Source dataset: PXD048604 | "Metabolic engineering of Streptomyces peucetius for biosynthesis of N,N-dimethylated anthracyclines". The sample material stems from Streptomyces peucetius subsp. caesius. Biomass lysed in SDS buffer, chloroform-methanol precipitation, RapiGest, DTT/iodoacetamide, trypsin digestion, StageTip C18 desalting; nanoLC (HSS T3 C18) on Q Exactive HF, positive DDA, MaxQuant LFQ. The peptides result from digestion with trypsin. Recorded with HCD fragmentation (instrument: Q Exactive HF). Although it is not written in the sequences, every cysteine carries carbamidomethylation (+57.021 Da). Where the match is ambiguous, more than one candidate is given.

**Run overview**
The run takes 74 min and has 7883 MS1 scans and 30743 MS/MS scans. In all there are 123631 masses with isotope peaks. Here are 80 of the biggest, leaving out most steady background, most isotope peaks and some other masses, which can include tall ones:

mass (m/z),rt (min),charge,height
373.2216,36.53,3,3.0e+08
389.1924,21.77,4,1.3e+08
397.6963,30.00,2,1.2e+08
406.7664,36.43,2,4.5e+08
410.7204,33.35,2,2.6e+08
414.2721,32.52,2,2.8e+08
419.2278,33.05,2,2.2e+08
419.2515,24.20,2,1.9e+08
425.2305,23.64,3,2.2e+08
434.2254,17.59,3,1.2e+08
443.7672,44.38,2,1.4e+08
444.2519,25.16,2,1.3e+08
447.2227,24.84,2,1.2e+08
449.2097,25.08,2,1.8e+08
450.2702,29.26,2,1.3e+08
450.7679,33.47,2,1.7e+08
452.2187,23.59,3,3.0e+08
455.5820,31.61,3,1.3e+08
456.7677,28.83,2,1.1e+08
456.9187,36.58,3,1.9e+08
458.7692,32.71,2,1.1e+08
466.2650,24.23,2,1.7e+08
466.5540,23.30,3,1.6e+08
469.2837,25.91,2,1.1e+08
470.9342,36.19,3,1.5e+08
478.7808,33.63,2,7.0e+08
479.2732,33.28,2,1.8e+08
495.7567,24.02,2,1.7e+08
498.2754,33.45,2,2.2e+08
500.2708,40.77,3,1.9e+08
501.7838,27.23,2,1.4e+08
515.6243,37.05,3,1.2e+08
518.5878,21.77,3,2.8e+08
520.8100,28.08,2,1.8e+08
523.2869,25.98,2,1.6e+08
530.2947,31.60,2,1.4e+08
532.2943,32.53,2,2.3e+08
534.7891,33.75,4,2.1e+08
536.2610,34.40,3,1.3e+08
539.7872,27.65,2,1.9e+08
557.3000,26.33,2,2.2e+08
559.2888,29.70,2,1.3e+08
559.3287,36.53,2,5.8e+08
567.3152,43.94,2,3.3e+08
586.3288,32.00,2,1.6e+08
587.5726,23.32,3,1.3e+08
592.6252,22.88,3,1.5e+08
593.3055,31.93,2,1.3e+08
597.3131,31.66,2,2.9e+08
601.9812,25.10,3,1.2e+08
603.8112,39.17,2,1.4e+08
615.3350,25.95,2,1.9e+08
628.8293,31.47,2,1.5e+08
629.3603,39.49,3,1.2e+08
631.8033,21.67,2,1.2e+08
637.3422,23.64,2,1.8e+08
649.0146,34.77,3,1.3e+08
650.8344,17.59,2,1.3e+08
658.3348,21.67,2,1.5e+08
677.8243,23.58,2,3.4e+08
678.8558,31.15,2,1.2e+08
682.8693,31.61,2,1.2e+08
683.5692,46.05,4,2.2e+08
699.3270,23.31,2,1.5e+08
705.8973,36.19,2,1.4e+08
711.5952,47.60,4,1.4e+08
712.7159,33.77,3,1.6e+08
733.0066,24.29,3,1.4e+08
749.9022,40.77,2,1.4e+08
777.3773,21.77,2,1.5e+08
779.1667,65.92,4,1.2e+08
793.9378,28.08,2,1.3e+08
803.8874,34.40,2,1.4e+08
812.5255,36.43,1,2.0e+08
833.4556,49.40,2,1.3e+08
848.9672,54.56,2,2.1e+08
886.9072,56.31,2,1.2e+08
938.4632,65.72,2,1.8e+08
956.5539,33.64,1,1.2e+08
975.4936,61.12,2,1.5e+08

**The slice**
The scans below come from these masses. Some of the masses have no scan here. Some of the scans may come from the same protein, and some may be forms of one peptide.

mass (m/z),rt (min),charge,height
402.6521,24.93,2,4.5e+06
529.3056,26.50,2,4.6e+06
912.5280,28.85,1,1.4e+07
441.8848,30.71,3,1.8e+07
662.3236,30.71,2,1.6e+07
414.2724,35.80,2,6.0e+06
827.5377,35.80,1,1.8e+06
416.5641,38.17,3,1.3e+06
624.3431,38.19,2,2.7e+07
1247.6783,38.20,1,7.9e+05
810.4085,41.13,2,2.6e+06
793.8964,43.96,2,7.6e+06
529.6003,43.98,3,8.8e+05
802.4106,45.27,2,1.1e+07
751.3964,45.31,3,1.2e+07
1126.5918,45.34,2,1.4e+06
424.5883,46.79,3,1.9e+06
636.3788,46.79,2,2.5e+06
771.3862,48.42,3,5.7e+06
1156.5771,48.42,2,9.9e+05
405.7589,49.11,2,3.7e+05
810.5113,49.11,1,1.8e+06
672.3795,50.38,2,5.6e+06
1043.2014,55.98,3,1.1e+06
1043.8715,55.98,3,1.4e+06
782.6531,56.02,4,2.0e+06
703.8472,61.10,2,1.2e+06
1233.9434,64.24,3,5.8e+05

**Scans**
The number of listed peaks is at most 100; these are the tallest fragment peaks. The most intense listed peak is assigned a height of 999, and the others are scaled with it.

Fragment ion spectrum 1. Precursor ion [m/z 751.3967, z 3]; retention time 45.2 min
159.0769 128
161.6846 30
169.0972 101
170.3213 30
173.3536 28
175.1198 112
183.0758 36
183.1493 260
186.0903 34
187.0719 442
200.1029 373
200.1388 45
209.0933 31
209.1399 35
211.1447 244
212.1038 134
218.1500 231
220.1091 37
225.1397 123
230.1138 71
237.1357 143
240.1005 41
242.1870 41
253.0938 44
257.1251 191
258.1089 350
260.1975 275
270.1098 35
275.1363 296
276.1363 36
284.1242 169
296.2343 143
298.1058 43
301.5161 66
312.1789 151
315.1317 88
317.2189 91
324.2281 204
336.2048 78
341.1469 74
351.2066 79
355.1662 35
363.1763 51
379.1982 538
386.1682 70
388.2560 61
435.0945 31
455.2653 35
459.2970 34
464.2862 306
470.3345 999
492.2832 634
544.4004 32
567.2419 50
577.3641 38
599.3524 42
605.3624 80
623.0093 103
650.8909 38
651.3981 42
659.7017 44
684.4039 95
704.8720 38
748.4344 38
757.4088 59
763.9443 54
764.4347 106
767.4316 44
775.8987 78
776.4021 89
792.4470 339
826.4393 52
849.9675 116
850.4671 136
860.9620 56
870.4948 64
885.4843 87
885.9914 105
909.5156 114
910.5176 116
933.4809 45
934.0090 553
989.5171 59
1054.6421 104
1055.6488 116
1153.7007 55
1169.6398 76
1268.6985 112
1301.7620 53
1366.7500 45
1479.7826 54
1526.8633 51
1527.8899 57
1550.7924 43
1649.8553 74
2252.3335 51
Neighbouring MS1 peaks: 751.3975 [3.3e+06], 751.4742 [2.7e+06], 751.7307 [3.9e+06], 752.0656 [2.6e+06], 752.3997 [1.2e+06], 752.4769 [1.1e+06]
Assignments: 934.0090 [y_19++]; 187.0719 [b_2+]; 258.1089 [b_3+]; 792.4470 [y_16++]; 218.1500 [y_2+]; 284.1242 [int(PAD)]; 850.4671 [y_17++ 13C]; 159.0769 [a_2+]; 849.9675 [y_17++]; 1055.6488 [y_11+ 13C]; 885.9914 [y_18++ 13C]; 1054.6421 [y_11+]; 684.4039 [y_8+]; 317.2189 [y_3+]; 315.1317 [int(DAQ)]; 885.4843 [y_18++]; 341.1469 [int(PADG)]; 230.1138 [a_3+]; 386.1682 [b_4+]; 388.2560 [y_4+]; 989.5171 [y_20-NH3++]; 1153.7007 [y_12+]; 763.9443 [y_15++]; 1526.8633 [y_15+]; 567.2419 [int(PADGPE)]; 200.1388 [y_2-H2O+]; 651.3981 [y_13++ 13C]; 240.1005 [b_3-H2O+]; 577.3641 [y_12++]; 650.8909 [y_13++]; 270.1098 [int(DGP)]; 459.2970 [y_5+]
Suggested sequence: ADAQPADGPEFVTLRGPAAAVAK
Estimated confidence: 0.99
Alternatives: none
Protein: Multifunctional oxoglutarate decarboxylase/oxoglutarate dehydrogenase thiamine pyrophosphate-binding subunit/dihydrolipoyllysine-residue succinyltransferase subunit (OGH68_24680, A0ABY6IBF5)

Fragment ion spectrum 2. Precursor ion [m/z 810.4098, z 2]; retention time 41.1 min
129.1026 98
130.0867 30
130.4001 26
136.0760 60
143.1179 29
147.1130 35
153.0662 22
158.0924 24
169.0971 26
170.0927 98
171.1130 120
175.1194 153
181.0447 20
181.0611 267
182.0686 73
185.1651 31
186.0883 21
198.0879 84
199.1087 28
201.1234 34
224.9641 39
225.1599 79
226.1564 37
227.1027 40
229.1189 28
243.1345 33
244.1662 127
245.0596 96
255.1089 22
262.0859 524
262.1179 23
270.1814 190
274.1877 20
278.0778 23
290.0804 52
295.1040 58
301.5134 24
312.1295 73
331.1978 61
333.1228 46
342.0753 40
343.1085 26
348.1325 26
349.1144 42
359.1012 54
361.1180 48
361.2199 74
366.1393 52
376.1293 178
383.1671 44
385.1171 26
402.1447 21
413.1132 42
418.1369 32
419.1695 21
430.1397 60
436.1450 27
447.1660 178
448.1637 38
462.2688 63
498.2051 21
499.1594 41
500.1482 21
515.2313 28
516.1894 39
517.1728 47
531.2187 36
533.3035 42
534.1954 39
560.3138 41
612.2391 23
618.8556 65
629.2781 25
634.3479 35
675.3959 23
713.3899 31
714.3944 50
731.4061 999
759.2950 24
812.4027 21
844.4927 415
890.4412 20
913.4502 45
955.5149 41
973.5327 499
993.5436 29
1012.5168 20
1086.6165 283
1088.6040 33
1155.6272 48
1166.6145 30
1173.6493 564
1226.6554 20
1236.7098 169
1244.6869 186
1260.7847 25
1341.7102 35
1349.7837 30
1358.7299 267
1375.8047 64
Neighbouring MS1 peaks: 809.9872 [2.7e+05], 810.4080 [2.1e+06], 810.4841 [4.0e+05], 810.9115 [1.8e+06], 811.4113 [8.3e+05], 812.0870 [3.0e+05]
Assignments: 731.4061 [y_7+]; 1173.6493 [y_11+]; 262.0859 [b_2+]; 973.5327 [y_9+]; 844.4927 [y_8+]; 1086.6165 [y_10+]; 1358.7299 [y_13+]; 1244.6869 [y_12+]; 447.1660 [b_4+]; 376.1293 [b_3+]; 175.1194 [y_1+]; 171.1130 [int(PT-CO)]; 245.0596 [b_2-NH3+]; 198.0879 [b_2-CH4SO+]; 361.2199 [y_3+]; 312.1295 [b_3-CH4SO+]; 462.2688 [y_4+]; 430.1397 [b_4-NH3+]; 359.1012 [b_3-NH3+]; 517.1728 [b_5-NH3+]; 333.1228 [int(M[Oxidation]NA)]; 383.1671 [b_4-CH4SO+]; 533.3035 [y_5+]; 955.5149 [y_9-H2O+]; 516.1894 [b_5-H2O+]; 534.1954 [b_5+]; 1341.7102 [y_13-NH3+]; 634.3479 [y_6+]; 201.1234 [int(SL)]; 243.1345 [int(LE)]; 713.3899 [y_7-H2O+]; 199.1087 [int(PT)]; 348.1325 [a_3+]; 629.2781 [b_6-H2O+]; 759.2950 [b_7-NH3+]; 158.0924 [y_1-NH3+]; 419.1695 [a_4+]; 186.0883 [int(NA)]; 274.1877 [y_2+]
Suggested sequence: NM[Oxidation]NASLELPTATSVR
Estimated confidence: 0.99
Alternatives: none
Protein: Multifunctional oxoglutarate decarboxylase/oxoglutarate dehydrogenase thiamine pyrophosphate-binding subunit/dihydrolipoyllysine-residue succinyltransferase subunit (OGH68_24680, A0ABY6IBF5)

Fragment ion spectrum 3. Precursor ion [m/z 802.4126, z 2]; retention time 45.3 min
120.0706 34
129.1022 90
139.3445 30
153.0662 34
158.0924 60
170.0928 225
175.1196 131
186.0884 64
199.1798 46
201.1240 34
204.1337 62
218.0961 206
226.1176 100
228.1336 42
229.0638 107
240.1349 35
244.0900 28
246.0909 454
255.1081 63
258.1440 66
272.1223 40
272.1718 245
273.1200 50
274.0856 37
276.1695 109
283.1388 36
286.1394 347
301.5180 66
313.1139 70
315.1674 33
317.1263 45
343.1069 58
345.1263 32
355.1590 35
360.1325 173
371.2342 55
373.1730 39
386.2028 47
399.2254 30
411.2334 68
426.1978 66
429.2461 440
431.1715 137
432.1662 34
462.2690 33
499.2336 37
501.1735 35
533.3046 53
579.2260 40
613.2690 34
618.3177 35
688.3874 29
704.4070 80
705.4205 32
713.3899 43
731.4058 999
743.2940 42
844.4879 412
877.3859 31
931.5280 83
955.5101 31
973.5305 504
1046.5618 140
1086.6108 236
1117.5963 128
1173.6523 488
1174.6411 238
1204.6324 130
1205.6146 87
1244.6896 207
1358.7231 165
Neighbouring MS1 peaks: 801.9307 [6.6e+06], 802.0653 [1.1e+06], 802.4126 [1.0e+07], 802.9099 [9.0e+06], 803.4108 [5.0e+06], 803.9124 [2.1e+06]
Relative to scan 2, the neutral mass is about 15.99 Da lighter. Recurring here: that scan's y_5+, y_7+, y_8+, y_9+, y_10+, y_11+, y_12+ and y_13+. Shifted by that mass: that scan's b_2+ to 246.0909, b_3+ to 360.1325, b_4+ to 431.1715.
Assignments: 731.4058 [y_7+]; 973.5305 [y_9+]; 1173.6523 [y_11+]; 246.0909 [b_2+]; 844.4879 [y_8+]; 1086.6108 [y_10+]; 1244.6896 [y_12+]; 218.0961 [a_2+]; 360.1325 [b_3+]; 1358.7231 [y_13+]; 431.1715 [b_4+]; 175.1196 [y_1+]; 229.0638 [b_2-NH3+]; 186.0884 [int(NA)]; 255.1081 [int(NAS-H2O)]; 158.0924 [y_1-NH3+]; 343.1069 [b_3-NH3+]; 533.3046 [y_5+]; 273.1200 [int(NAS)]; 386.2028 [int(NASL)]; 317.1263 [int(MNA)]; 713.3899 [y_7-H2O+]; 743.2940 [b_7-NH3+]; 501.1735 [b_5-NH3+]; 613.2690 [b_6-H2O+]; 201.1240 [int(SL)]; 462.2690 [y_4+]; 955.5101 [y_9-H2O+]
Suggested sequence: NMNASLELPTATSVR
Estimated confidence: 0.99
Alternatives: none
Protein: Multifunctional oxoglutarate decarboxylase/oxoglutarate dehydrogenase thiamine pyrophosphate-binding subunit/dihydrolipoyllysine-residue succinyltransferase subunit (OGH68_24680, A0ABY6IBF5)

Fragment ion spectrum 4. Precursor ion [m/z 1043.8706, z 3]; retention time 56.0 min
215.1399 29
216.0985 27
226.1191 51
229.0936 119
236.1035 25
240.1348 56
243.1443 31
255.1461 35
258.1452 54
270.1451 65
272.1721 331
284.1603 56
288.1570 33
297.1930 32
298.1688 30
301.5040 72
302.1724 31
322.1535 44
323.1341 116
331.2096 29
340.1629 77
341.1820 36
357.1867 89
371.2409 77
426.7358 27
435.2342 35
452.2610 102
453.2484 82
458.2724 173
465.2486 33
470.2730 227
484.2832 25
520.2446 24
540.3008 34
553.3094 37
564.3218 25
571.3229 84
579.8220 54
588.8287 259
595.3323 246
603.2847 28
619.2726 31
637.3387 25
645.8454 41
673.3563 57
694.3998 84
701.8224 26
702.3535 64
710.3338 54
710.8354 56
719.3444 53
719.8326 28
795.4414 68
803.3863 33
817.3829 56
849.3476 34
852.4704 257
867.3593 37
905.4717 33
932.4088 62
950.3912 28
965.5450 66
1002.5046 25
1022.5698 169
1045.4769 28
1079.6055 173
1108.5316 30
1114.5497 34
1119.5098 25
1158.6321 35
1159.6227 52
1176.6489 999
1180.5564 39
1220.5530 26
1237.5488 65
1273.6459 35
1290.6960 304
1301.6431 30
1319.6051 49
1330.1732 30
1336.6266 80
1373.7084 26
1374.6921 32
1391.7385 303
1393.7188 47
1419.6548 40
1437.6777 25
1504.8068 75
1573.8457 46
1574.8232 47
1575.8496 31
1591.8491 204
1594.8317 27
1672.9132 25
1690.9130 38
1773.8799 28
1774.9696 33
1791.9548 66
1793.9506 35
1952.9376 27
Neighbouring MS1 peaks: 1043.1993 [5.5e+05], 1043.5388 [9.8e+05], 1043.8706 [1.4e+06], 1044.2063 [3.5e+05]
Assignments: 1176.6489 [y_12+]; 272.1721 [y_2+]; 1290.6960 [y_13+]; 1391.7385 [y_14+]; 588.8287 [y_12++]; 852.4704 [y_8+]; 595.3323 [y_5+]; 470.2730 [b_4+]; 1591.8491 [y_16+]; 458.2724 [y_4+]; 1079.6055 [y_11+]; 1022.5698 [y_10+]; 229.0936 [b_2+]; 452.2610 [b_4-H2O+]; 357.1867 [b_3+]; 571.3229 [b_5+]; 694.3998 [y_6+]; 453.2484 [b_4-NH3+]; 1336.6266 [b_12+]; 340.1629 [b_3-NH3+]; 371.2409 [y_3+]; 1504.8068 [y_15+]; 795.4414 [y_7+]; 965.5450 [y_9+]; 1791.9548 [y_18+]; 1237.5488 [b_11+]; 270.1451 [int(TVS-H2O)]; 702.3535 [b_6+]; 932.4088 [b_8+]; 710.8354 [b_13-NH3++]; 240.1348 [int(TGV-H2O)]; 817.3829 [b_7+]; 284.1603 [int(SVP)]; 258.1452 [int(TGV)]; 710.3338 [b_13-H2O++]; 579.8220 [y_12-H2O++]; 719.3444 [b_13++]; 1159.6227 [y_12-NH3+]; 1319.6051 [b_12-NH3+]; 1574.8232 [y_16-NH3+]; 1573.8457 [y_16-H2O+]; 645.8454 [y_13++]; 1419.6548 [b_13-H2O+]; 1690.9130 [y_17+]; 553.3094 [b_5-H2O+]; 1273.6459 [y_13-NH3+]; 255.1461 [y_2-NH3+]; 1158.6321 [y_12-H2O+]; 540.3008 [y_11++]; 803.3863 [b_15-H2O++]; 288.1570 [int(TVS)]; 1774.9696 [y_18-NH3+]; 1374.6921 [y_14-NH3+]; 302.1724 [int(SLT)]; 619.2726 [b_11++]; 243.1443 [int(NK)]; 298.1688 [y_5++]; 215.1399 [int(LT)]; 426.7358 [y_8++]; 216.0985 [int(TN)]; 1373.7084 [y_14-H2O+]; 637.3387 [y_13-NH3++]; 1437.6777 [b_13+]; 1672.9132 [y_17-H2O+]
Suggested sequence: NNKLTMDDFTGVTVSLTNPGGLGTVHSVPR isolated at M+2
Estimated confidence: 0.99
Alternatives: none
Protein: Multifunctional oxoglutarate decarboxylase/oxoglutarate dehydrogenase thiamine pyrophosphate-binding subunit/dihydrolipoyllysine-residue succinyltransferase subunit (OGH68_24680, A0ABY6IBF5)

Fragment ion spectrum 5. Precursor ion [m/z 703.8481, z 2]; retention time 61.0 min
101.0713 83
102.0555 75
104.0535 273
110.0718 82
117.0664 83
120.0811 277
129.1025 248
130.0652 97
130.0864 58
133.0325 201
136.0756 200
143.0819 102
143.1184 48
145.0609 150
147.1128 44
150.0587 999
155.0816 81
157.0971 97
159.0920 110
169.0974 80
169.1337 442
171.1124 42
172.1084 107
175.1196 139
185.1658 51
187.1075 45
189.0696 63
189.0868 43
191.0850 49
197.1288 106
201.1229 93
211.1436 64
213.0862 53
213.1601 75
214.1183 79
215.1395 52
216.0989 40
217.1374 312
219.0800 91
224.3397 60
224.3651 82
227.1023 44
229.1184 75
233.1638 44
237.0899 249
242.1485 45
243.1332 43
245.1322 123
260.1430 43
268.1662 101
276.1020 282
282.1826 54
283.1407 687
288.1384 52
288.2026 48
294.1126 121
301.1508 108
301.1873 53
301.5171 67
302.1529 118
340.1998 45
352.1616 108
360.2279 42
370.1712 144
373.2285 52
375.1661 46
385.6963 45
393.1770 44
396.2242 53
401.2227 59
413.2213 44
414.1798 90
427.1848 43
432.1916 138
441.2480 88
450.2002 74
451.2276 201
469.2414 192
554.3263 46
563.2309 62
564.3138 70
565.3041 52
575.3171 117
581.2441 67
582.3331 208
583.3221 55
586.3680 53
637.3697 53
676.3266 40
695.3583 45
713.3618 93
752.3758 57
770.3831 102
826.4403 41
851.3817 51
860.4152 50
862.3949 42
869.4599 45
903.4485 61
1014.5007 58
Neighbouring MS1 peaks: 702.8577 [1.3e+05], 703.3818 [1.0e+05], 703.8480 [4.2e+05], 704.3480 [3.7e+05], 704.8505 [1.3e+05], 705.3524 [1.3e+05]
Assignments: 150.0587 [y_1+]; 283.1407 [int(PGQ)]; 217.1374 [a_2+]; 276.1020 [y_3-H2O+]; 104.0535 [M immonium]; 237.0899 [y_2+]; 469.2414 [int(PGQSV)]; 370.1712 [int(PGQS)]; 432.1916 [y_5-H2O+]; 245.1322 [b_2+]; 294.1126 [y_3+]; 302.1529 [int(IMG)]; 301.1508 [int(GVGS)]; 713.3618 [b_7+]; 219.0800 [y_2-H2O+]; 414.1798 [int(MPGQ)]; 101.0713 [Q immonium]; 214.1183 [int(GVG)]; 450.2002 [y_5+]; 581.2441 [y_6+]; 563.2309 [y_6-H2O+]; 401.2227 [int(VIMG)]; 1014.5007 [b_10+]; 288.1384 [int(MGV)]; 375.1661 [y_4-H2O+]; 695.3583 [b_7-H2O+]; 393.1770 [y_4+]; 826.4403 [b_8+]; 676.3266 [y_7-H2O+]
Suggested sequence: LMPGQSVIMGVGSM
Estimated confidence: 0.99
Alternatives: none
Protein: Multifunctional oxoglutarate decarboxylase/oxoglutarate dehydrogenase thiamine pyrophosphate-binding subunit/dihydrolipoyllysine-residue succinyltransferase subunit (OGH68_24680, A0ABY6IBF5)

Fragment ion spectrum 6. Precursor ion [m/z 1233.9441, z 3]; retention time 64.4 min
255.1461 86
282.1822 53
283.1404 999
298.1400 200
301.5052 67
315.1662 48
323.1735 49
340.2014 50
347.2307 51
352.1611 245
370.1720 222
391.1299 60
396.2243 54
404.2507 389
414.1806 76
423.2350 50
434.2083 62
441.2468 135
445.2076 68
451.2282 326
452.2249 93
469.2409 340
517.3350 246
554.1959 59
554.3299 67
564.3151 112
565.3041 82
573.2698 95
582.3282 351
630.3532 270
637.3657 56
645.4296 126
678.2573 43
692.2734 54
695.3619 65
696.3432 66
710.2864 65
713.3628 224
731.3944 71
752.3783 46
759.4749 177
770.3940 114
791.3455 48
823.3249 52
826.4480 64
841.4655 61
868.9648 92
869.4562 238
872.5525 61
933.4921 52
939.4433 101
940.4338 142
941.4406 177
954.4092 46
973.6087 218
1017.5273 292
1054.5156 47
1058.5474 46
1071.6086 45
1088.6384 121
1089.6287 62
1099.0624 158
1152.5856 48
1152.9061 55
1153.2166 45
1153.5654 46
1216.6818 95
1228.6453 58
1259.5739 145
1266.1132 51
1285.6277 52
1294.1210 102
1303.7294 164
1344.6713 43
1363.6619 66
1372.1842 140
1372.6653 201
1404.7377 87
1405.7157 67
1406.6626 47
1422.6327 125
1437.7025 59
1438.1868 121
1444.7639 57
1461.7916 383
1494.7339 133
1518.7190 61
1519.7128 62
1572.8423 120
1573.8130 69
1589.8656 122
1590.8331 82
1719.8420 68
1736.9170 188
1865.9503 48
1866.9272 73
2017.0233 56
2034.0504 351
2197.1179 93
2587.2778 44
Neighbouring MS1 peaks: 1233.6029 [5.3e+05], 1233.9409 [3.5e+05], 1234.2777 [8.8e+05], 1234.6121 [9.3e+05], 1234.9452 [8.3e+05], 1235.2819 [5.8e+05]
Against scan 5, the neutral mass is about 2293.13 Da heavier. The peaks in common include that scan's b_7+ and b_8+. Moved by the same mass: that scan's y_3+ to 2587.2778 (y_24+ here).
Assignments: 283.1404 [int(PGQ)]; 404.2507 [y_4+]; 1461.7916 [y_14+]; 2034.0504 [y_19+]; 582.3282 [int(PGQSVI)]; 469.2409 [int(PGQSV)]; 1017.5273 [y_19++]; 517.3350 [y_5+]; 713.3628 [b_7+]; 370.1720 [int(PGQS)]; 973.6087 [y_9+]; 298.1400 [int(PAE)]; 1736.9170 [y_16+]; 759.4749 [y_7+]; 1303.7294 [y_12+]; 1099.0624 [y_20++]; 1372.1842 [y_26++]; 645.4296 [y_6+]; 1589.8656 [y_15+]; 1088.6384 [y_10+]; 1572.8423 [y_15-NH3+]; 1294.1210 [y_24++]; 1216.6818 [y_11+]; 573.2698 [int(PAEFQ)]; 2197.1179 [y_20+]; 868.9648 [y_16++]; 414.1806 [int(MPGQ)]; 731.3944 [y_14++]; 1719.8420 [y_33-NH3++]; 445.2076 [int(PAEF)]; 696.3432 [b_7-NH3+]; 1363.6619 [y_26-NH3++]; 695.3619 [b_7-H2O+]; 826.4480 [b_8+]; 872.5525 [y_8+]; 391.1299 [int(GSMD)]; 1437.7025 [y_27++]; 1444.7639 [y_14-NH3+]; 2017.0233 [y_19-NH3+]; 933.4921 [y_17++]; 1285.6277 [y_24-NH3++]; 347.2307 [y_3+]; 1865.9503 [y_17+]; 315.1662 [int(QSV)]; 1152.5856 [b_12-H2O+]; 1153.5654 [b_12-NH3+]; 1071.6086 [y_10-NH3+]; 2587.2778 [y_24+]
Suggested sequence: LMPGQSVIMGVGSMDYPAEFQGTSQDTLNKLGISK
Estimated confidence: 0.99
Alternatives: none
Protein: Multifunctional oxoglutarate decarboxylase/oxoglutarate dehydrogenase thiamine pyrophosphate-binding subunit/dihydrolipoyllysine-residue succinyltransferase subunit (OGH68_24680, A0ABY6IBF5)

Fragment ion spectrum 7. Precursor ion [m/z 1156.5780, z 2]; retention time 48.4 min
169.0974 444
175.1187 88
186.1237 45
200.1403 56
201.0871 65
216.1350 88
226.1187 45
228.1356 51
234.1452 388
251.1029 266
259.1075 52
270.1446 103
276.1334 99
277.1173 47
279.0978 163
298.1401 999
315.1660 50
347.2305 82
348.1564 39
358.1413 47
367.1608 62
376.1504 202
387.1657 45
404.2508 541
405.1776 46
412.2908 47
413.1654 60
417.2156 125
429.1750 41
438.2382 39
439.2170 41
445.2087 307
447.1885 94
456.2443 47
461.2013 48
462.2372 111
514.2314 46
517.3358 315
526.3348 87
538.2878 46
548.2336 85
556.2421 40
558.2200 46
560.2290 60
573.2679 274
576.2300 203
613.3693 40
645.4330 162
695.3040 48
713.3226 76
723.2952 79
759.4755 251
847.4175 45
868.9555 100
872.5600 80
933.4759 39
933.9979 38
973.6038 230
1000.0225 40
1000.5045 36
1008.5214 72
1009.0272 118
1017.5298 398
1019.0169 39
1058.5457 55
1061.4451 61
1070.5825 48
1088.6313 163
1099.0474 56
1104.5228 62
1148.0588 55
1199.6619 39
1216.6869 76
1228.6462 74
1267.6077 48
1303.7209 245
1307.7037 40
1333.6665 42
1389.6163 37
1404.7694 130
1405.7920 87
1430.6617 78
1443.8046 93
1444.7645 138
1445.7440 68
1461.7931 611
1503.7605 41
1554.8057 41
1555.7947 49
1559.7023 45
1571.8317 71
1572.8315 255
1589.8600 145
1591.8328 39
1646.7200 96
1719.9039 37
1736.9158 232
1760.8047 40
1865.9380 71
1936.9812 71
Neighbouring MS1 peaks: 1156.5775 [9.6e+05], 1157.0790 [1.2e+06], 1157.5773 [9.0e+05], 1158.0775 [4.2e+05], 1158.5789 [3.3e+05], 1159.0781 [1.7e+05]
Relative to scan 6, this peptide measures about 1387.67 Da lighter. Shared peaks include that scan's y_14+, y_15+, y_16+, y_16++, y_17+, y_17++, y_19++ and y_20++.
Assignments: 298.1401 [int(PAE)]; 1461.7931 [y_14+]; 404.2508 [y_4+]; 169.0974 [int(PA)]; 1017.5298 [y_19++]; 234.1452 [y_2+]; 517.3358 [y_5+]; 445.2087 [int(PAEF)]; 573.2679 [int(PAEFQ)]; 251.1029 [a_2+]; 1572.8315 [y_15-NH3+]; 759.4755 [y_7+]; 1303.7209 [y_12+]; 1736.9158 [y_16+]; 973.6038 [y_9+]; 576.2300 [b_5+]; 376.1504 [b_3+]; 1088.6313 [y_10+]; 279.0978 [b_2+]; 645.4330 [y_6+]; 1589.8600 [y_15+]; 1444.7645 [y_14-NH3+]; 1404.7694 [y_13+]; 1009.0272 [y_19-NH3++]; 868.9555 [y_16++]; 276.1334 [int(FQ)]; 447.1885 [b_4+]; 216.1350 [y_2-H2O+]; 548.2336 [a_5+]; 347.2305 [y_3+]; 872.5600 [y_8+]; 723.2952 [b_6+]; 1216.6869 [y_11+]; 1008.5214 [y_19-H2O++]; 1936.9812 [y_18+]; 1571.8317 [y_15-H2O+]; 1865.9380 [y_17+]; 201.0871 [int(AE)]; 1099.0474 [y_20++]; 200.1403 [int(LN-CO)]; 1148.0588 [precursor-NH3++]; 259.1075 [int(EF-H2O)]; 228.1356 [int(LN)]; 695.3040 [a_6+]; 461.2013 [int(YPAE)]; 358.1413 [b_3-H2O+]; 412.2908 [int(KLGI)]; 277.1173 [int(EF)]; 558.2200 [b_5-H2O+]; 405.1776 [int(EFQ)]; 387.1657 [int(EFQ-H2O)]; 429.1750 [b_4-H2O+]; 933.4759 [y_17++]; 348.1564 [a_3+]; 1199.6619 [y_11-NH3+]; 1719.9039 [y_16-NH3+]
Suggested sequence: DYPAEFQGTSQDTLNKLGISK
Estimated confidence: 0.99
Alternatives: none
Protein: Multifunctional oxoglutarate decarboxylase/oxoglutarate dehydrogenase thiamine pyrophosphate-binding subunit/dihydrolipoyllysine-residue succinyltransferase subunit (OGH68_24680, A0ABY6IBF5)

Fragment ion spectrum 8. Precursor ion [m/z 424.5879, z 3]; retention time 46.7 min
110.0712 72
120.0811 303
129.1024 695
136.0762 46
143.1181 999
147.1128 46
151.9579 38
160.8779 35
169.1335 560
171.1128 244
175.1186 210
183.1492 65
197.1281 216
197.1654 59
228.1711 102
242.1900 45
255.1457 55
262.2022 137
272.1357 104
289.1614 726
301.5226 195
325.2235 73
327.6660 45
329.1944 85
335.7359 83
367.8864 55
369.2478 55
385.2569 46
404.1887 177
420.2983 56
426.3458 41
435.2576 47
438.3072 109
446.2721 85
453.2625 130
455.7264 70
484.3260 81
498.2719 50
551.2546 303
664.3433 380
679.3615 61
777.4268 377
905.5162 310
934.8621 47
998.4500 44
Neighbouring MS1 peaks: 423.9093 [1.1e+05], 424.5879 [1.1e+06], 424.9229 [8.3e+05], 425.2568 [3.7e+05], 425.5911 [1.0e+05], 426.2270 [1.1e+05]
Assignments: 143.1181 [a_2+]; 289.1614 [y_2+]; 169.1335 [int(VP-CO)]; 664.3433 [y_5+]; 777.4268 [y_6+]; 905.5162 [y_7+]; 120.0811 [F immonium]; 551.2546 [y_4+]; 171.1128 [b_2+]; 197.1281 [int(VP)]; 175.1186 [y_1+]; 404.1887 [y_3+]; 453.2625 [y_7++]; 438.3072 [int(PVKL)]; 272.1357 [y_2-NH3+]; 228.1711 [int(VK)]; 325.2235 [int(PVK)]; 367.8864 [y_9+++]
Suggested sequence: AVPVKLLFDNR
Estimated confidence: 0.99
Alternatives: none
Protein: Multifunctional oxoglutarate decarboxylase/oxoglutarate dehydrogenase thiamine pyrophosphate-binding subunit/dihydrolipoyllysine-residue succinyltransferase subunit (OGH68_24680, A0ABY6IBF5)

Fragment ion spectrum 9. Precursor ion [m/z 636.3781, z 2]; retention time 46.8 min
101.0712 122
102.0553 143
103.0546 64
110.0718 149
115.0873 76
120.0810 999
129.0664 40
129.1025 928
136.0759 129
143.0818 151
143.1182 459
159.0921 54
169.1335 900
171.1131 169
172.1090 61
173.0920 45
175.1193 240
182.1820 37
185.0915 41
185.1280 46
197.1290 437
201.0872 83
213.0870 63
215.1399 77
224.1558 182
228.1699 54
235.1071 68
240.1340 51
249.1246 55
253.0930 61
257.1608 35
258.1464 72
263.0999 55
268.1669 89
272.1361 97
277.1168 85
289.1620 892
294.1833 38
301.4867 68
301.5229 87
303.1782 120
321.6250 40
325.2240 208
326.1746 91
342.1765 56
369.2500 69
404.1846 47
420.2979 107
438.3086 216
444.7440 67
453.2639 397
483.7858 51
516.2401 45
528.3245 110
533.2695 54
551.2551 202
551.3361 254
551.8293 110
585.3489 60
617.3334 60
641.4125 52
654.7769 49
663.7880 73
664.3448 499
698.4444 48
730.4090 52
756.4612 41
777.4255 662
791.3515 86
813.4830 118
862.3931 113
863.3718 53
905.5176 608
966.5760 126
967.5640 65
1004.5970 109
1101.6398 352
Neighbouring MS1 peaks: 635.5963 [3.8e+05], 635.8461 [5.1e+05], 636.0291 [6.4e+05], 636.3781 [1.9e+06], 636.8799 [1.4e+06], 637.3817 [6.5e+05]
Same neutral mass as scan 8, in a different charge state and at about the same time. Shared peaks include scan 8's y_1+, y_2+, y_3+, y_4+, y_5+, y_6+, y_7+ and y_7++.
Assignments: 120.0810 [F immonium]; 169.1335 [int(VP-CO)]; 289.1620 [y_2+]; 777.4255 [y_6+]; 905.5176 [y_7+]; 664.3448 [y_5+]; 143.1182 [a_2+]; 197.1290 [int(VP)]; 453.2639 [y_7++]; 1101.6398 [y_9+]; 175.1193 [y_1+]; 438.3086 [int(PVKL)]; 325.2240 [int(PVK)]; 551.2551 [y_4+]; 171.1131 [b_2+]; 966.5760 [b_9-NH3+]; 1004.5970 [y_8+]; 272.1361 [y_2-NH3+]; 268.1669 [b_3+]; 444.7440 [y_7-NH3++]; 228.1699 [int(VK)]; 483.7858 [b_9-NH3++]; 404.1846 [y_3+]
Suggested sequence: AVPVKLLFDNR
Estimated confidence: 0.99
Alternatives: none
Protein: Multifunctional oxoglutarate decarboxylase/oxoglutarate dehydrogenase thiamine pyrophosphate-binding subunit/dihydrolipoyllysine-residue succinyltransferase subunit (OGH68_24680, A0ABY6IBF5)

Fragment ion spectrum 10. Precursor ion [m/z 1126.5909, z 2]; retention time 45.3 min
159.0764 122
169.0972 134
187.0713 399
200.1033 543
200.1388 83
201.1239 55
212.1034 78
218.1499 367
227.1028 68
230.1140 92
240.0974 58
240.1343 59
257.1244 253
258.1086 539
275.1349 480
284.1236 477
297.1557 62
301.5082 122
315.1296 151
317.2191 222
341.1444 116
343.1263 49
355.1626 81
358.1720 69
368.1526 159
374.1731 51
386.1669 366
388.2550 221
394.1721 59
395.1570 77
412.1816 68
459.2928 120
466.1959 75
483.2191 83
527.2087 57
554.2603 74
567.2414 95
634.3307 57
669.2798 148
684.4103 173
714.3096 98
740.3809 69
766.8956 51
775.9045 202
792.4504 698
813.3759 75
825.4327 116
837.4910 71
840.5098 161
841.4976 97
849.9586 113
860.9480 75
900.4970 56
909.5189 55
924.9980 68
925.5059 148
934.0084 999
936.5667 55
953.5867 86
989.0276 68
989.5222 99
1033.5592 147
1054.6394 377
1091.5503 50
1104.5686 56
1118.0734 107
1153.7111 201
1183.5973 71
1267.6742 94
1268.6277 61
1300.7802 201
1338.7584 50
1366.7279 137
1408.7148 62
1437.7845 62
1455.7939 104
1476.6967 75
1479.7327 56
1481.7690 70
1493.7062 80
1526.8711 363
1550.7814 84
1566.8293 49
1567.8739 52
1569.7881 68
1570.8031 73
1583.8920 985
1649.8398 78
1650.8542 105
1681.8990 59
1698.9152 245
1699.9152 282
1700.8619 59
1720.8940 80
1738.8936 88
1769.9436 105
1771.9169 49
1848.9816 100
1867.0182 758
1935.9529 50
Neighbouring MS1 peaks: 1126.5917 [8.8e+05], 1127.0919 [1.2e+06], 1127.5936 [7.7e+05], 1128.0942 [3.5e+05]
Same neutral mass as scan 1, in a different charge state and at about the same time. Shared peaks include that scan's y_5+, y_8+, y_11+, y_12+, y_15+, y_16++, y_17++ and y_19++.
Assignments: 934.0084 [y_19++]; 1583.8920 [y_16+]; 1867.0182 [y_19+]; 792.4504 [y_16++]; 200.1033 [int(AQ)]; 258.1086 [b_3+]; 284.1236 [int(PAD)]; 187.0713 [b_2+]; 1054.6394 [y_11+]; 218.1499 [y_2+]; 386.1669 [b_4+]; 1526.8711 [y_15+]; 1699.9152 [y_17+ 13C]; 1698.9152 [y_17+]; 317.2191 [y_3+]; 388.2550 [y_4+]; 1153.7111 [y_12+]; 1300.7802 [y_13+]; 684.4103 [y_8+]; 840.5098 [y_9+]; 368.1526 [b_4-H2O+]; 315.1296 [int(DAQ)]; 925.5059 [y_19-NH3++]; 669.2798 [b_7+]; 1033.5592 [y_21++]; 169.0972 [int(PA)]; 159.0764 [a_2+]; 459.2928 [y_5+]; 341.1444 [int(PADG)]; 849.9586 [y_17++]; 1118.0734 [precursor-NH3++]; 1769.9436 [y_18+]; 1848.9816 [y_19-H2O+]; 989.5222 [y_20-NH3++]; 567.2414 [int(PADGPE)]; 230.1140 [a_3+]; 953.5867 [y_10+]; 1550.7814 [b_15-H2O+]; 483.2191 [b_5+]; 200.1388 [y_2-H2O+]; 466.1959 [b_5-NH3+]; 554.2603 [b_6+]; 358.1720 [a_4+]; 989.0276 [y_20-H2O++]; 924.9980 [y_19-H2O++]; 412.1816 [int(DAQP)]; 227.1028 [int(PE)]; 297.1557 [int(AQP)]; 240.1343 [int(PAA)]; 1681.8990 [y_17-NH3+]; 240.0974 [b_3-H2O+]; 201.1239 [y_2-NH3+]; 936.5667 [y_10-NH3+]; 374.1731 [int(PEF)]; 1935.9529 [b_20+]
Suggested sequence: ADAQPADGPEFVTLRGPAAAVAK
Estimated confidence: 0.99
Alternatives: none
Protein: Multifunctional oxoglutarate decarboxylase/oxoglutarate dehydrogenase thiamine pyrophosphate-binding subunit/dihydrolipoyllysine-residue succinyltransferase subunit (OGH68_24680, A0ABY6IBF5)

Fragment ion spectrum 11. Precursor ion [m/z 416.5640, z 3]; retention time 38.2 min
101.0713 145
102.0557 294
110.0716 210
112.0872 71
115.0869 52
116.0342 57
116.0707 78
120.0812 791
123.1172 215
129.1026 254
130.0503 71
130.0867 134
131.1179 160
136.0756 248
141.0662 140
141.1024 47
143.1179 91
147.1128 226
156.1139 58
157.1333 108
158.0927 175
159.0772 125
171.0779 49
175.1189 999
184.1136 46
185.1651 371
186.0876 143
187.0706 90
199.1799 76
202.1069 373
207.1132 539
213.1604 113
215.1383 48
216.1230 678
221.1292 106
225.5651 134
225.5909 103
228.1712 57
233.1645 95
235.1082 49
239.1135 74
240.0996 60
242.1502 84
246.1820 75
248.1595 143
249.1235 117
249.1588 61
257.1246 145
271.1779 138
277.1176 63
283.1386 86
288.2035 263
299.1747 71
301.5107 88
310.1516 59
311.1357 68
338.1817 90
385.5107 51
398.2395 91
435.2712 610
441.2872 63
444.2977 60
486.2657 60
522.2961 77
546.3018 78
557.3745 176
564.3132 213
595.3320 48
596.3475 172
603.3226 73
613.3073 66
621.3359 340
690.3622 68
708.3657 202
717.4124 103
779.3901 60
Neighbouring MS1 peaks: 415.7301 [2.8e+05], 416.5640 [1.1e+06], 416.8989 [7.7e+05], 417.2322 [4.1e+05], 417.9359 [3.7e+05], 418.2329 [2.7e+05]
Assignments: 175.1189 [y_1+]; 120.0812 [F immonium]; 435.2712 [y_3+]; 185.1651 [a_2+]; 621.3359 [y_5+]; 102.0557 [E immonium]; 288.2035 [y_2+]; 564.3132 [y_4+]; 708.3657 [y_6+]; 158.0927 [y_1-NH3+]; 101.0713 [Q immonium]; 257.1246 [int(QGA)]; 271.1779 [y_2-NH3+]; 213.1604 [b_2+]; 398.2395 [b_4+]; 546.3018 [y_4-H2O+]; 603.3226 [y_5-H2O+]; 112.0872 [R-NH3 immonium]; 690.3622 [y_6-H2O+]
Suggested sequence: VIQGAASGEFLR
Estimated confidence: 0.99
Alternatives: none
Protein: Multifunctional oxoglutarate decarboxylase/oxoglutarate dehydrogenase thiamine pyrophosphate-binding subunit/dihydrolipoyllysine-residue succinyltransferase subunit (OGH68_24680, A0ABY6IBF5)

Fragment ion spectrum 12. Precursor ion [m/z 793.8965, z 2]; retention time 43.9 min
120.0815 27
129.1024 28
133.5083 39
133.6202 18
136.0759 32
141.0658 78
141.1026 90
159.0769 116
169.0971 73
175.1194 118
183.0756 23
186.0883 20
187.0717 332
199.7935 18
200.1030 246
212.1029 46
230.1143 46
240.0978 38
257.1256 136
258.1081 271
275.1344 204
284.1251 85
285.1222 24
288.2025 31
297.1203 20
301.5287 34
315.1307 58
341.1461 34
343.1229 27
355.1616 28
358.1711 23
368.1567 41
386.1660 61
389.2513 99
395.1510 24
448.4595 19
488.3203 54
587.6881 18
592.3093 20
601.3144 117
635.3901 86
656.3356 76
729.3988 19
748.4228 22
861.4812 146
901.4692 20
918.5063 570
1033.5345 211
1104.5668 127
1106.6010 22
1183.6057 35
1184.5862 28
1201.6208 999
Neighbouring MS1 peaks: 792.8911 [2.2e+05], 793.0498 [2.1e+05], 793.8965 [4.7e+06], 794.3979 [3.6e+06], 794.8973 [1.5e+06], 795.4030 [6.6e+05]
Relative to scan 10, this peptide measures about 665.39 Da lighter. Recurring here: that scan's b_2+, b_3+ and b_4+. Moved by the same mass: scan 10's y_9+ to 175.1194 (y_1+ here), y_10+ to 288.2025 (y_2+ here), y_11+ to 389.2513 (y_3+ here), y_12+ to 488.3203 (y_4+ here), y_13+ to 635.3901 (y_5+ here).
Assignments: 1201.6208 [y_11+]; 918.5063 [y_8+]; 187.0717 [b_2+]; 258.1081 [b_3+]; 200.1030 [int(AQ)]; 1033.5345 [y_9+]; 861.4812 [y_7+]; 1104.5668 [y_10+]; 175.1194 [y_1+]; 601.3144 [y_11++]; 159.0769 [a_2+]; 389.2513 [y_3+]; 141.1026 [int(PA-CO)]; 635.3901 [y_5+]; 284.1251 [int(PAD)]; 656.3356 [y_12-H2O++]; 169.0971 [int(PA)]; 386.1660 [b_4+]; 315.1307 [int(DAQ)]; 488.3203 [y_4+]; 230.1143 [a_3+]; 368.1567 [b_4-H2O+]; 240.0978 [b_3-H2O+]; 1183.6057 [y_11-H2O+]; 341.1461 [int(PADG)]; 288.2025 [y_2+]; 1184.5862 [y_11-NH3+]; 120.0815 [F immonium]; 358.1711 [a_4+]; 901.4692 [y_8-NH3+]; 592.3093 [y_11-H2O++]
Suggested sequence: ADAQPADGPEFVTLR
Estimated confidence: 0.99
Alternatives: none
Protein: Multifunctional oxoglutarate decarboxylase/oxoglutarate dehydrogenase thiamine pyrophosphate-binding subunit/dihydrolipoyllysine-residue succinyltransferase subunit (OGH68_24680, A0ABY6IBF5)

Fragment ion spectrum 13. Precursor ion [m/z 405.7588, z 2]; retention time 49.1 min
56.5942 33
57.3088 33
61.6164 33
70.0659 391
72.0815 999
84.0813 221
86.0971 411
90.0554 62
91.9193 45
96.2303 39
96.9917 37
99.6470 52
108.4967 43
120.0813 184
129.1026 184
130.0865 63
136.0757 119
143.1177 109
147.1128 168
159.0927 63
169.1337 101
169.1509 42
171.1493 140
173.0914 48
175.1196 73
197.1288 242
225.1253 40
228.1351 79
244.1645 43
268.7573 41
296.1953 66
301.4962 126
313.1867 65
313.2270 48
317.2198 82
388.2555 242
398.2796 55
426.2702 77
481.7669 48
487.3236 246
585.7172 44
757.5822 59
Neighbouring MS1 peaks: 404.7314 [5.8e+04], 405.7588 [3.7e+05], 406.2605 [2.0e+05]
Assignments: 72.0815 [V immonium]; 86.0971 [L/I immonium]; 487.3236 [y_5+]; 197.1288 [a_2+]; 388.2555 [y_4+]; 84.0813 [K-NH3 immonium]; 129.1026 [y_1-H2O+]; 147.1128 [y_1+]; 317.2198 [y_3+]; 228.1351 [int(VAG)]; 296.1953 [a_3+]; 130.0865 [y_1-NH3+]; 244.1645 [y_5++]; 225.1253 [b_2+]
Suggested sequence: [Gln->pyro-Glu]-QLVVAGIK
Estimated confidence: 0.98
Alternatives: none
Protein: Multifunctional oxoglutarate decarboxylase/oxoglutarate dehydrogenase thiamine pyrophosphate-binding subunit/dihydrolipoyllysine-residue succinyltransferase subunit (OGH68_24680, A0ABY6IBF5)

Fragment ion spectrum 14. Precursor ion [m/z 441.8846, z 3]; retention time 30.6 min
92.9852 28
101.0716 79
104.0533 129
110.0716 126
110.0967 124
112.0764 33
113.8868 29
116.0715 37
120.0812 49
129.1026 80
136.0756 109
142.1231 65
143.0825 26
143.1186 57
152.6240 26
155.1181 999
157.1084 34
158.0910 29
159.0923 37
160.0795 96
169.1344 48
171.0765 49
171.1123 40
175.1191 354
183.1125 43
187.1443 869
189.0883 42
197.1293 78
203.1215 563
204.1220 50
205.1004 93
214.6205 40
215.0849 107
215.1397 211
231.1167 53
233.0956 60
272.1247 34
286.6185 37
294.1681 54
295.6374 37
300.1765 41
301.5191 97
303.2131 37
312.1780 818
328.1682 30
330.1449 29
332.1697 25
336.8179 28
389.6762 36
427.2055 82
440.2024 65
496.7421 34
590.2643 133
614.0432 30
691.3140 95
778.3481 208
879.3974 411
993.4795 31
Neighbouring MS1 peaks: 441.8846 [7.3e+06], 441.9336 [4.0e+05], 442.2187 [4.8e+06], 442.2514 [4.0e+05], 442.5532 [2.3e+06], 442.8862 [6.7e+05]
Assignments: 187.1443 [int(TL-CO)]; 312.1780 [y_2+]; 203.1215 [a_2+]; 879.3974 [y_7+]; 175.1191 [y_1+]; 215.1397 [int(TL)]; 778.3481 [y_6+]; 590.2643 [y_4+]; 104.0533 [M immonium]; 110.0716 [H immonium]; 136.0756 [Y immonium]; 215.0849 [int(MT-H2O)]; 691.3140 [y_5+]; 205.1004 [y_3-H2O++]; 427.2055 [y_3+]; 197.1293 [int(TL-H2O)]; 440.2024 [y_7++]; 233.0956 [int(MT)]; 294.1681 [y_2-H2O+]; 231.1167 [b_2+]; 171.0765 [int(TS-H2O)]; 189.0883 [int(TS)]; 295.6374 [y_4++]; 389.6762 [y_6++]; 496.7421 [y_8++]; 157.1084 [y_1-H2O+]; 158.0910 [y_1-NH3+]
Suggested sequence: VMTLTSTYDHR
Estimated confidence: 0.99
Alternatives: none
Protein: Multifunctional oxoglutarate decarboxylase/oxoglutarate dehydrogenase thiamine pyrophosphate-binding subunit/dihydrolipoyllysine-residue succinyltransferase subunit (OGH68_24680, A0ABY6IBF5)

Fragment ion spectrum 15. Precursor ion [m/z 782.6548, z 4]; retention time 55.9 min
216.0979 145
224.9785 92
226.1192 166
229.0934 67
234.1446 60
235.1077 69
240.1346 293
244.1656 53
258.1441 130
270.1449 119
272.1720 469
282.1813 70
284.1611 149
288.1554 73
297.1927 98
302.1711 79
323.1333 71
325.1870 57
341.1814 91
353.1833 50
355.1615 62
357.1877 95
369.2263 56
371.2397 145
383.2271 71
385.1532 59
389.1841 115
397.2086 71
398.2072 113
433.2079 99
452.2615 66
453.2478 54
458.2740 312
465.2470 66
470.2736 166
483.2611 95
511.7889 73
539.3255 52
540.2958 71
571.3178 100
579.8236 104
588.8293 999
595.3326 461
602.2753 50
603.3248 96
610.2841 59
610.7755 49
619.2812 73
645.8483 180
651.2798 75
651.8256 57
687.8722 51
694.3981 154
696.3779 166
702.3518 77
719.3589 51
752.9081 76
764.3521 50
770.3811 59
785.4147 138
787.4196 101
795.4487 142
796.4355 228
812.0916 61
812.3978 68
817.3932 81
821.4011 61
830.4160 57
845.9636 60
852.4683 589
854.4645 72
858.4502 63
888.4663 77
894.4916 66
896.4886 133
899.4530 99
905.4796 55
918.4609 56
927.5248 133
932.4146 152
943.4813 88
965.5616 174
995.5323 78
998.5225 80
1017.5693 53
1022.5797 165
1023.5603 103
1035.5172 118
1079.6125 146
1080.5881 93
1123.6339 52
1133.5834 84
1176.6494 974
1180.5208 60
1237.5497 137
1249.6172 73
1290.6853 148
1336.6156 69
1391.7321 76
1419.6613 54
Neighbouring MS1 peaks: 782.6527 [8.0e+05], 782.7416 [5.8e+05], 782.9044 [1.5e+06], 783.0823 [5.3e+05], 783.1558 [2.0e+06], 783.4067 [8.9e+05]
Assignments: 588.8293 [y_12++]; 1176.6494 [y_12+]; 852.4683 [y_8+]; 272.1720 [y_2+]; 595.3326 [y_5+]; 458.2740 [y_4+]; 240.1346 [int(TGV-H2O)]; 796.4355 [y_16++]; 645.8483 [y_13++]; 965.5616 [y_9+]; 470.2736 [b_4+]; 696.3779 [y_14++]; 1022.5797 [y_10+]; 694.3981 [y_6+]; 932.4146 [b_8+]; 284.1611 [int(SVP)]; 1290.6853 [y_13+]; 1079.6125 [y_11+]; 216.0979 [int(TN)]; 371.2397 [y_3+]; 795.4487 [y_7+]; 1237.5497 [b_11+]; 896.4886 [y_18++]; 258.1441 [int(TGV)]; 270.1449 [int(TVS-H2O)]; 579.8236 [y_12-H2O++]; 787.4196 [y_16-H2O++]; 571.3178 [b_5+]; 357.1877 [b_3+]; 817.3932 [b_7+]; 302.1711 [int(SLT)]; 702.3518 [b_6+]; 752.9081 [y_15++]; 1391.7321 [y_14+]; 619.2812 [b_11++]; 288.1554 [int(TVS)]; 511.7889 [y_10++]; 540.2958 [y_11++]; 1336.6156 [b_12+]; 812.3978 [b_15++]; 229.0934 [b_2+]; 452.2615 [b_4-H2O+]; 1180.5208 [b_10+]; 845.9636 [y_17++]; 610.2841 [b_11-H2O++]; 325.1870 [int(PGGL)]; 1419.6613 [b_13-H2O+]; 453.2478 [b_4-NH3+]; 687.8722 [y_14-NH3++]; 610.7755 [b_11-NH3++]
Suggested sequence: NNKLTMDDFTGVTVSLTNPGGLGTVHSVPR
Estimated confidence: 0.99
Alternatives: none
Protein: Multifunctional oxoglutarate decarboxylase/oxoglutarate dehydrogenase thiamine pyrophosphate-binding subunit/dihydrolipoyllysine-residue succinyltransferase subunit (OGH68_24680, A0ABY6IBF5)

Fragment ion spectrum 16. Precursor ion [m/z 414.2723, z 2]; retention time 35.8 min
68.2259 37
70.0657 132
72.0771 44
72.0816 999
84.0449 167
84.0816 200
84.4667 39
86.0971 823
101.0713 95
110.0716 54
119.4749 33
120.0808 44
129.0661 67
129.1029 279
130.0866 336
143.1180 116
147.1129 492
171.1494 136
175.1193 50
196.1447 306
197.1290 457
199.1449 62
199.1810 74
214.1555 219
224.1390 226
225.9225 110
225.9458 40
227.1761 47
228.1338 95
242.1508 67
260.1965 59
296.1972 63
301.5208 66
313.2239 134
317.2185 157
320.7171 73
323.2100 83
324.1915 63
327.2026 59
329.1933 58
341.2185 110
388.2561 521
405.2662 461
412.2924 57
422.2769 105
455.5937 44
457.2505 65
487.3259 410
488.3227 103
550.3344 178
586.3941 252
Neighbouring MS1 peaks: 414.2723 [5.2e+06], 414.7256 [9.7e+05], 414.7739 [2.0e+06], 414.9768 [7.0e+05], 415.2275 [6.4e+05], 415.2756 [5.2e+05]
Against scan 13, the neutral mass is about 17.03 Da heavier. Shared peaks include scan 13's y_1+, y_3+, y_4+ and y_5+. Moved by the same mass: scan 13's b_2+ to 242.1508.
Assignments: 72.0816 [V immonium]; 86.0971 [L/I immonium]; 388.2561 [y_4+]; 147.1129 [y_1+]; 405.2662 [precursor-H2O++]; 487.3259 [y_5+]; 130.0866 [y_1-NH3+]; 129.1029 [y_1-H2O+]; 586.3941 [y_6+]; 224.1390 [b_2-H2O+]; 214.1555 [a_2+]; 84.0816 [K-NH3 immonium]; 550.3344 [b_6-H2O+]; 84.0449 [Q-NH3 immonium]; 317.2185 [y_3+]; 171.1494 [int(VV-CO)]; 313.2239 [a_3+]; 341.2185 [b_3+]; 422.2769 [b_4-H2O+]; 101.0713 [a_1+]; 228.1338 [int(VAG)]; 323.2100 [b_3-H2O+]; 242.1508 [b_2+]; 129.0661 [int(AG)]; 324.1915 [b_3-NH3+]; 199.1449 [int(VV)]; 260.1965 [y_2+]; 327.2026 [int(VVAG)]
Suggested sequence: QLVVAGIK
Estimated confidence: 0.99
Alternatives: none
Protein: Multifunctional oxoglutarate decarboxylase/oxoglutarate dehydrogenase thiamine pyrophosphate-binding subunit/dihydrolipoyllysine-residue succinyltransferase subunit (OGH68_24680, A0ABY6IBF5)

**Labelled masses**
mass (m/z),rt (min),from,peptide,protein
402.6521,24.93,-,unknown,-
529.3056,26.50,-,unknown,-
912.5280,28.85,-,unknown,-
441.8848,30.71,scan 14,VMTLTSTYDHR,Multifunctional oxoglutarate decarboxylase/oxoglutarate dehydrogenase thiamine pyrophosphate-binding subunit/dihydrolipoyllysine-residue succinyltransferase subunit (A0ABY6IBF5)
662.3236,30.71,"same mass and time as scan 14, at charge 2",VMTLTSTYDHR,Multifunctional oxoglutarate decarboxylase/oxoglutarate dehydrogenase thiamine pyrophosphate-binding subunit/dihydrolipoyllysine-residue succinyltransferase subunit (A0ABY6IBF5)
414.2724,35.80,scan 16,QLVVAGIK,Multifunctional oxoglutarate decarboxylase/oxoglutarate dehydrogenase thiamine pyrophosphate-binding subunit/dihydrolipoyllysine-residue succinyltransferase subunit (A0ABY6IBF5)
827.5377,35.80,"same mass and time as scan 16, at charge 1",QLVVAGIK,Multifunctional oxoglutarate decarboxylase/oxoglutarate dehydrogenase thiamine pyrophosphate-binding subunit/dihydrolipoyllysine-residue succinyltransferase subunit (A0ABY6IBF5)
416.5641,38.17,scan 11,VIQGAASGEFLR,Multifunctional oxoglutarate decarboxylase/oxoglutarate dehydrogenase thiamine pyrophosphate-binding subunit/dihydrolipoyllysine-residue succinyltransferase subunit (A0ABY6IBF5)
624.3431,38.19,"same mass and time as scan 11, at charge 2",VIQGAASGEFLR,Multifunctional oxoglutarate decarboxylase/oxoglutarate dehydrogenase thiamine pyrophosphate-binding subunit/dihydrolipoyllysine-residue succinyltransferase subunit (A0ABY6IBF5)
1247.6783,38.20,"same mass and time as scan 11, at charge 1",VIQGAASGEFLR,Multifunctional oxoglutarate decarboxylase/oxoglutarate dehydrogenase thiamine pyrophosphate-binding subunit/dihydrolipoyllysine-residue succinyltransferase subunit (A0ABY6IBF5)
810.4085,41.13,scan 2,NM[Oxidation]NASLELPTATSVR,Multifunctional oxoglutarate decarboxylase/oxoglutarate dehydrogenase thiamine pyrophosphate-binding subunit/dihydrolipoyllysine-residue succinyltransferase subunit (A0ABY6IBF5)
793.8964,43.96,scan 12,ADAQPADGPEFVTLR,Multifunctional oxoglutarate decarboxylase/oxoglutarate dehydrogenase thiamine pyrophosphate-binding subunit/dihydrolipoyllysine-residue succinyltransferase subunit (A0ABY6IBF5)
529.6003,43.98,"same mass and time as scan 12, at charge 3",ADAQPADGPEFVTLR,Multifunctional oxoglutarate decarboxylase/oxoglutarate dehydrogenase thiamine pyrophosphate-binding subunit/dihydrolipoyllysine-residue succinyltransferase subunit (A0ABY6IBF5)
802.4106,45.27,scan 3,NMNASLELPTATSVR,Multifunctional oxoglutarate decarboxylase/oxoglutarate dehydrogenase thiamine pyrophosphate-binding subunit/dihydrolipoyllysine-residue succinyltransferase subunit (A0ABY6IBF5)
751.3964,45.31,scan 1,ADAQPADGPEFVTLRGPAAAVAK,Multifunctional oxoglutarate decarboxylase/oxoglutarate dehydrogenase thiamine pyrophosphate-binding subunit/dihydrolipoyllysine-residue succinyltransferase subunit (A0ABY6IBF5)
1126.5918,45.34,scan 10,ADAQPADGPEFVTLRGPAAAVAK,Multifunctional oxoglutarate decarboxylase/oxoglutarate dehydrogenase thiamine pyrophosphate-binding subunit/dihydrolipoyllysine-residue succinyltransferase subunit (A0ABY6IBF5)
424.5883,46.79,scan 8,AVPVKLLFDNR,Multifunctional oxoglutarate decarboxylase/oxoglutarate dehydrogenase thiamine pyrophosphate-binding subunit/dihydrolipoyllysine-residue succinyltransferase subunit (A0ABY6IBF5)
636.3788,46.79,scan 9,AVPVKLLFDNR,Multifunctional oxoglutarate decarboxylase/oxoglutarate dehydrogenase thiamine pyrophosphate-binding subunit/dihydrolipoyllysine-residue succinyltransferase subunit (A0ABY6IBF5)
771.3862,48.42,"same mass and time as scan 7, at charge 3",DYPAEFQGTSQDTLNKLGISK,Multifunctional oxoglutarate decarboxylase/oxoglutarate dehydrogenase thiamine pyrophosphate-binding subunit/dihydrolipoyllysine-residue succinyltransferase subunit (A0ABY6IBF5)
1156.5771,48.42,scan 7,DYPAEFQGTSQDTLNKLGISK,Multifunctional oxoglutarate decarboxylase/oxoglutarate dehydrogenase thiamine pyrophosphate-binding subunit/dihydrolipoyllysine-residue succinyltransferase subunit (A0ABY6IBF5)
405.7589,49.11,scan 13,[Gln->pyro-Glu]-QLVVAGIK,Multifunctional oxoglutarate decarboxylase/oxoglutarate dehydrogenase thiamine pyrophosphate-binding subunit/dihydrolipoyllysine-residue succinyltransferase subunit (A0ABY6IBF5)
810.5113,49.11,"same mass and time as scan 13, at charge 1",[Gln->pyro-Glu]-QLVVAGIK,Multifunctional oxoglutarate decarboxylase/oxoglutarate dehydrogenase thiamine pyrophosphate-binding subunit/dihydrolipoyllysine-residue succinyltransferase subunit (A0ABY6IBF5)
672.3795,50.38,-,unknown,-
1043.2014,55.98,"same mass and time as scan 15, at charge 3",NNKLTMDDFTGVTVSLTNPGGLGTVHSVPR,Multifunctional oxoglutarate decarboxylase/oxoglutarate dehydrogenase thiamine pyrophosphate-binding subunit/dihydrolipoyllysine-residue succinyltransferase subunit (A0ABY6IBF5)
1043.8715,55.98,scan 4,NNKLTMDDFTGVTVSLTNPGGLGTVHSVPR isolated at M+2,Multifunctional oxoglutarate decarboxylase/oxoglutarate dehydrogenase thiamine pyrophosphate-binding subunit/dihydrolipoyllysine-residue succinyltransferase subunit (A0ABY6IBF5)
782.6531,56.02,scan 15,NNKLTMDDFTGVTVSLTNPGGLGTVHSVPR,Multifunctional oxoglutarate decarboxylase/oxoglutarate dehydrogenase thiamine pyrophosphate-binding subunit/dihydrolipoyllysine-residue succinyltransferase subunit (A0ABY6IBF5)
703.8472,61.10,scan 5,LMPGQSVIMGVGSM,Multifunctional oxoglutarate decarboxylase/oxoglutarate dehydrogenase thiamine pyrophosphate-binding subunit/dihydrolipoyllysine-residue succinyltransferase subunit (A0ABY6IBF5)
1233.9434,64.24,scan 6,LMPGQSVIMGVGSMDYPAEFQGTSQDTLNKLGISK,Multifunctional oxoglutarate decarboxylase/oxoglutarate dehydrogenase thiamine pyrophosphate-binding subunit/dihydrolipoyllysine-residue succinyltransferase subunit (A0ABY6IBF5)

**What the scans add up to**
- Scans 1, 2, 3, 4, 5, 6, 7, 8, 9, 10, 11, 12, 13, 14, 15 and 16: 11 peptides of Multifunctional oxoglutarate decarboxylase/oxoglutarate dehydrogenase thiamine pyrophosphate-binding subunit/dihydrolipoyllysine-residue succinyltransferase subunit (OGH68_24680, A0ABY6IBF5). These scans cover residues 134-182, 252-259 and 282-369 of its 1261 residues.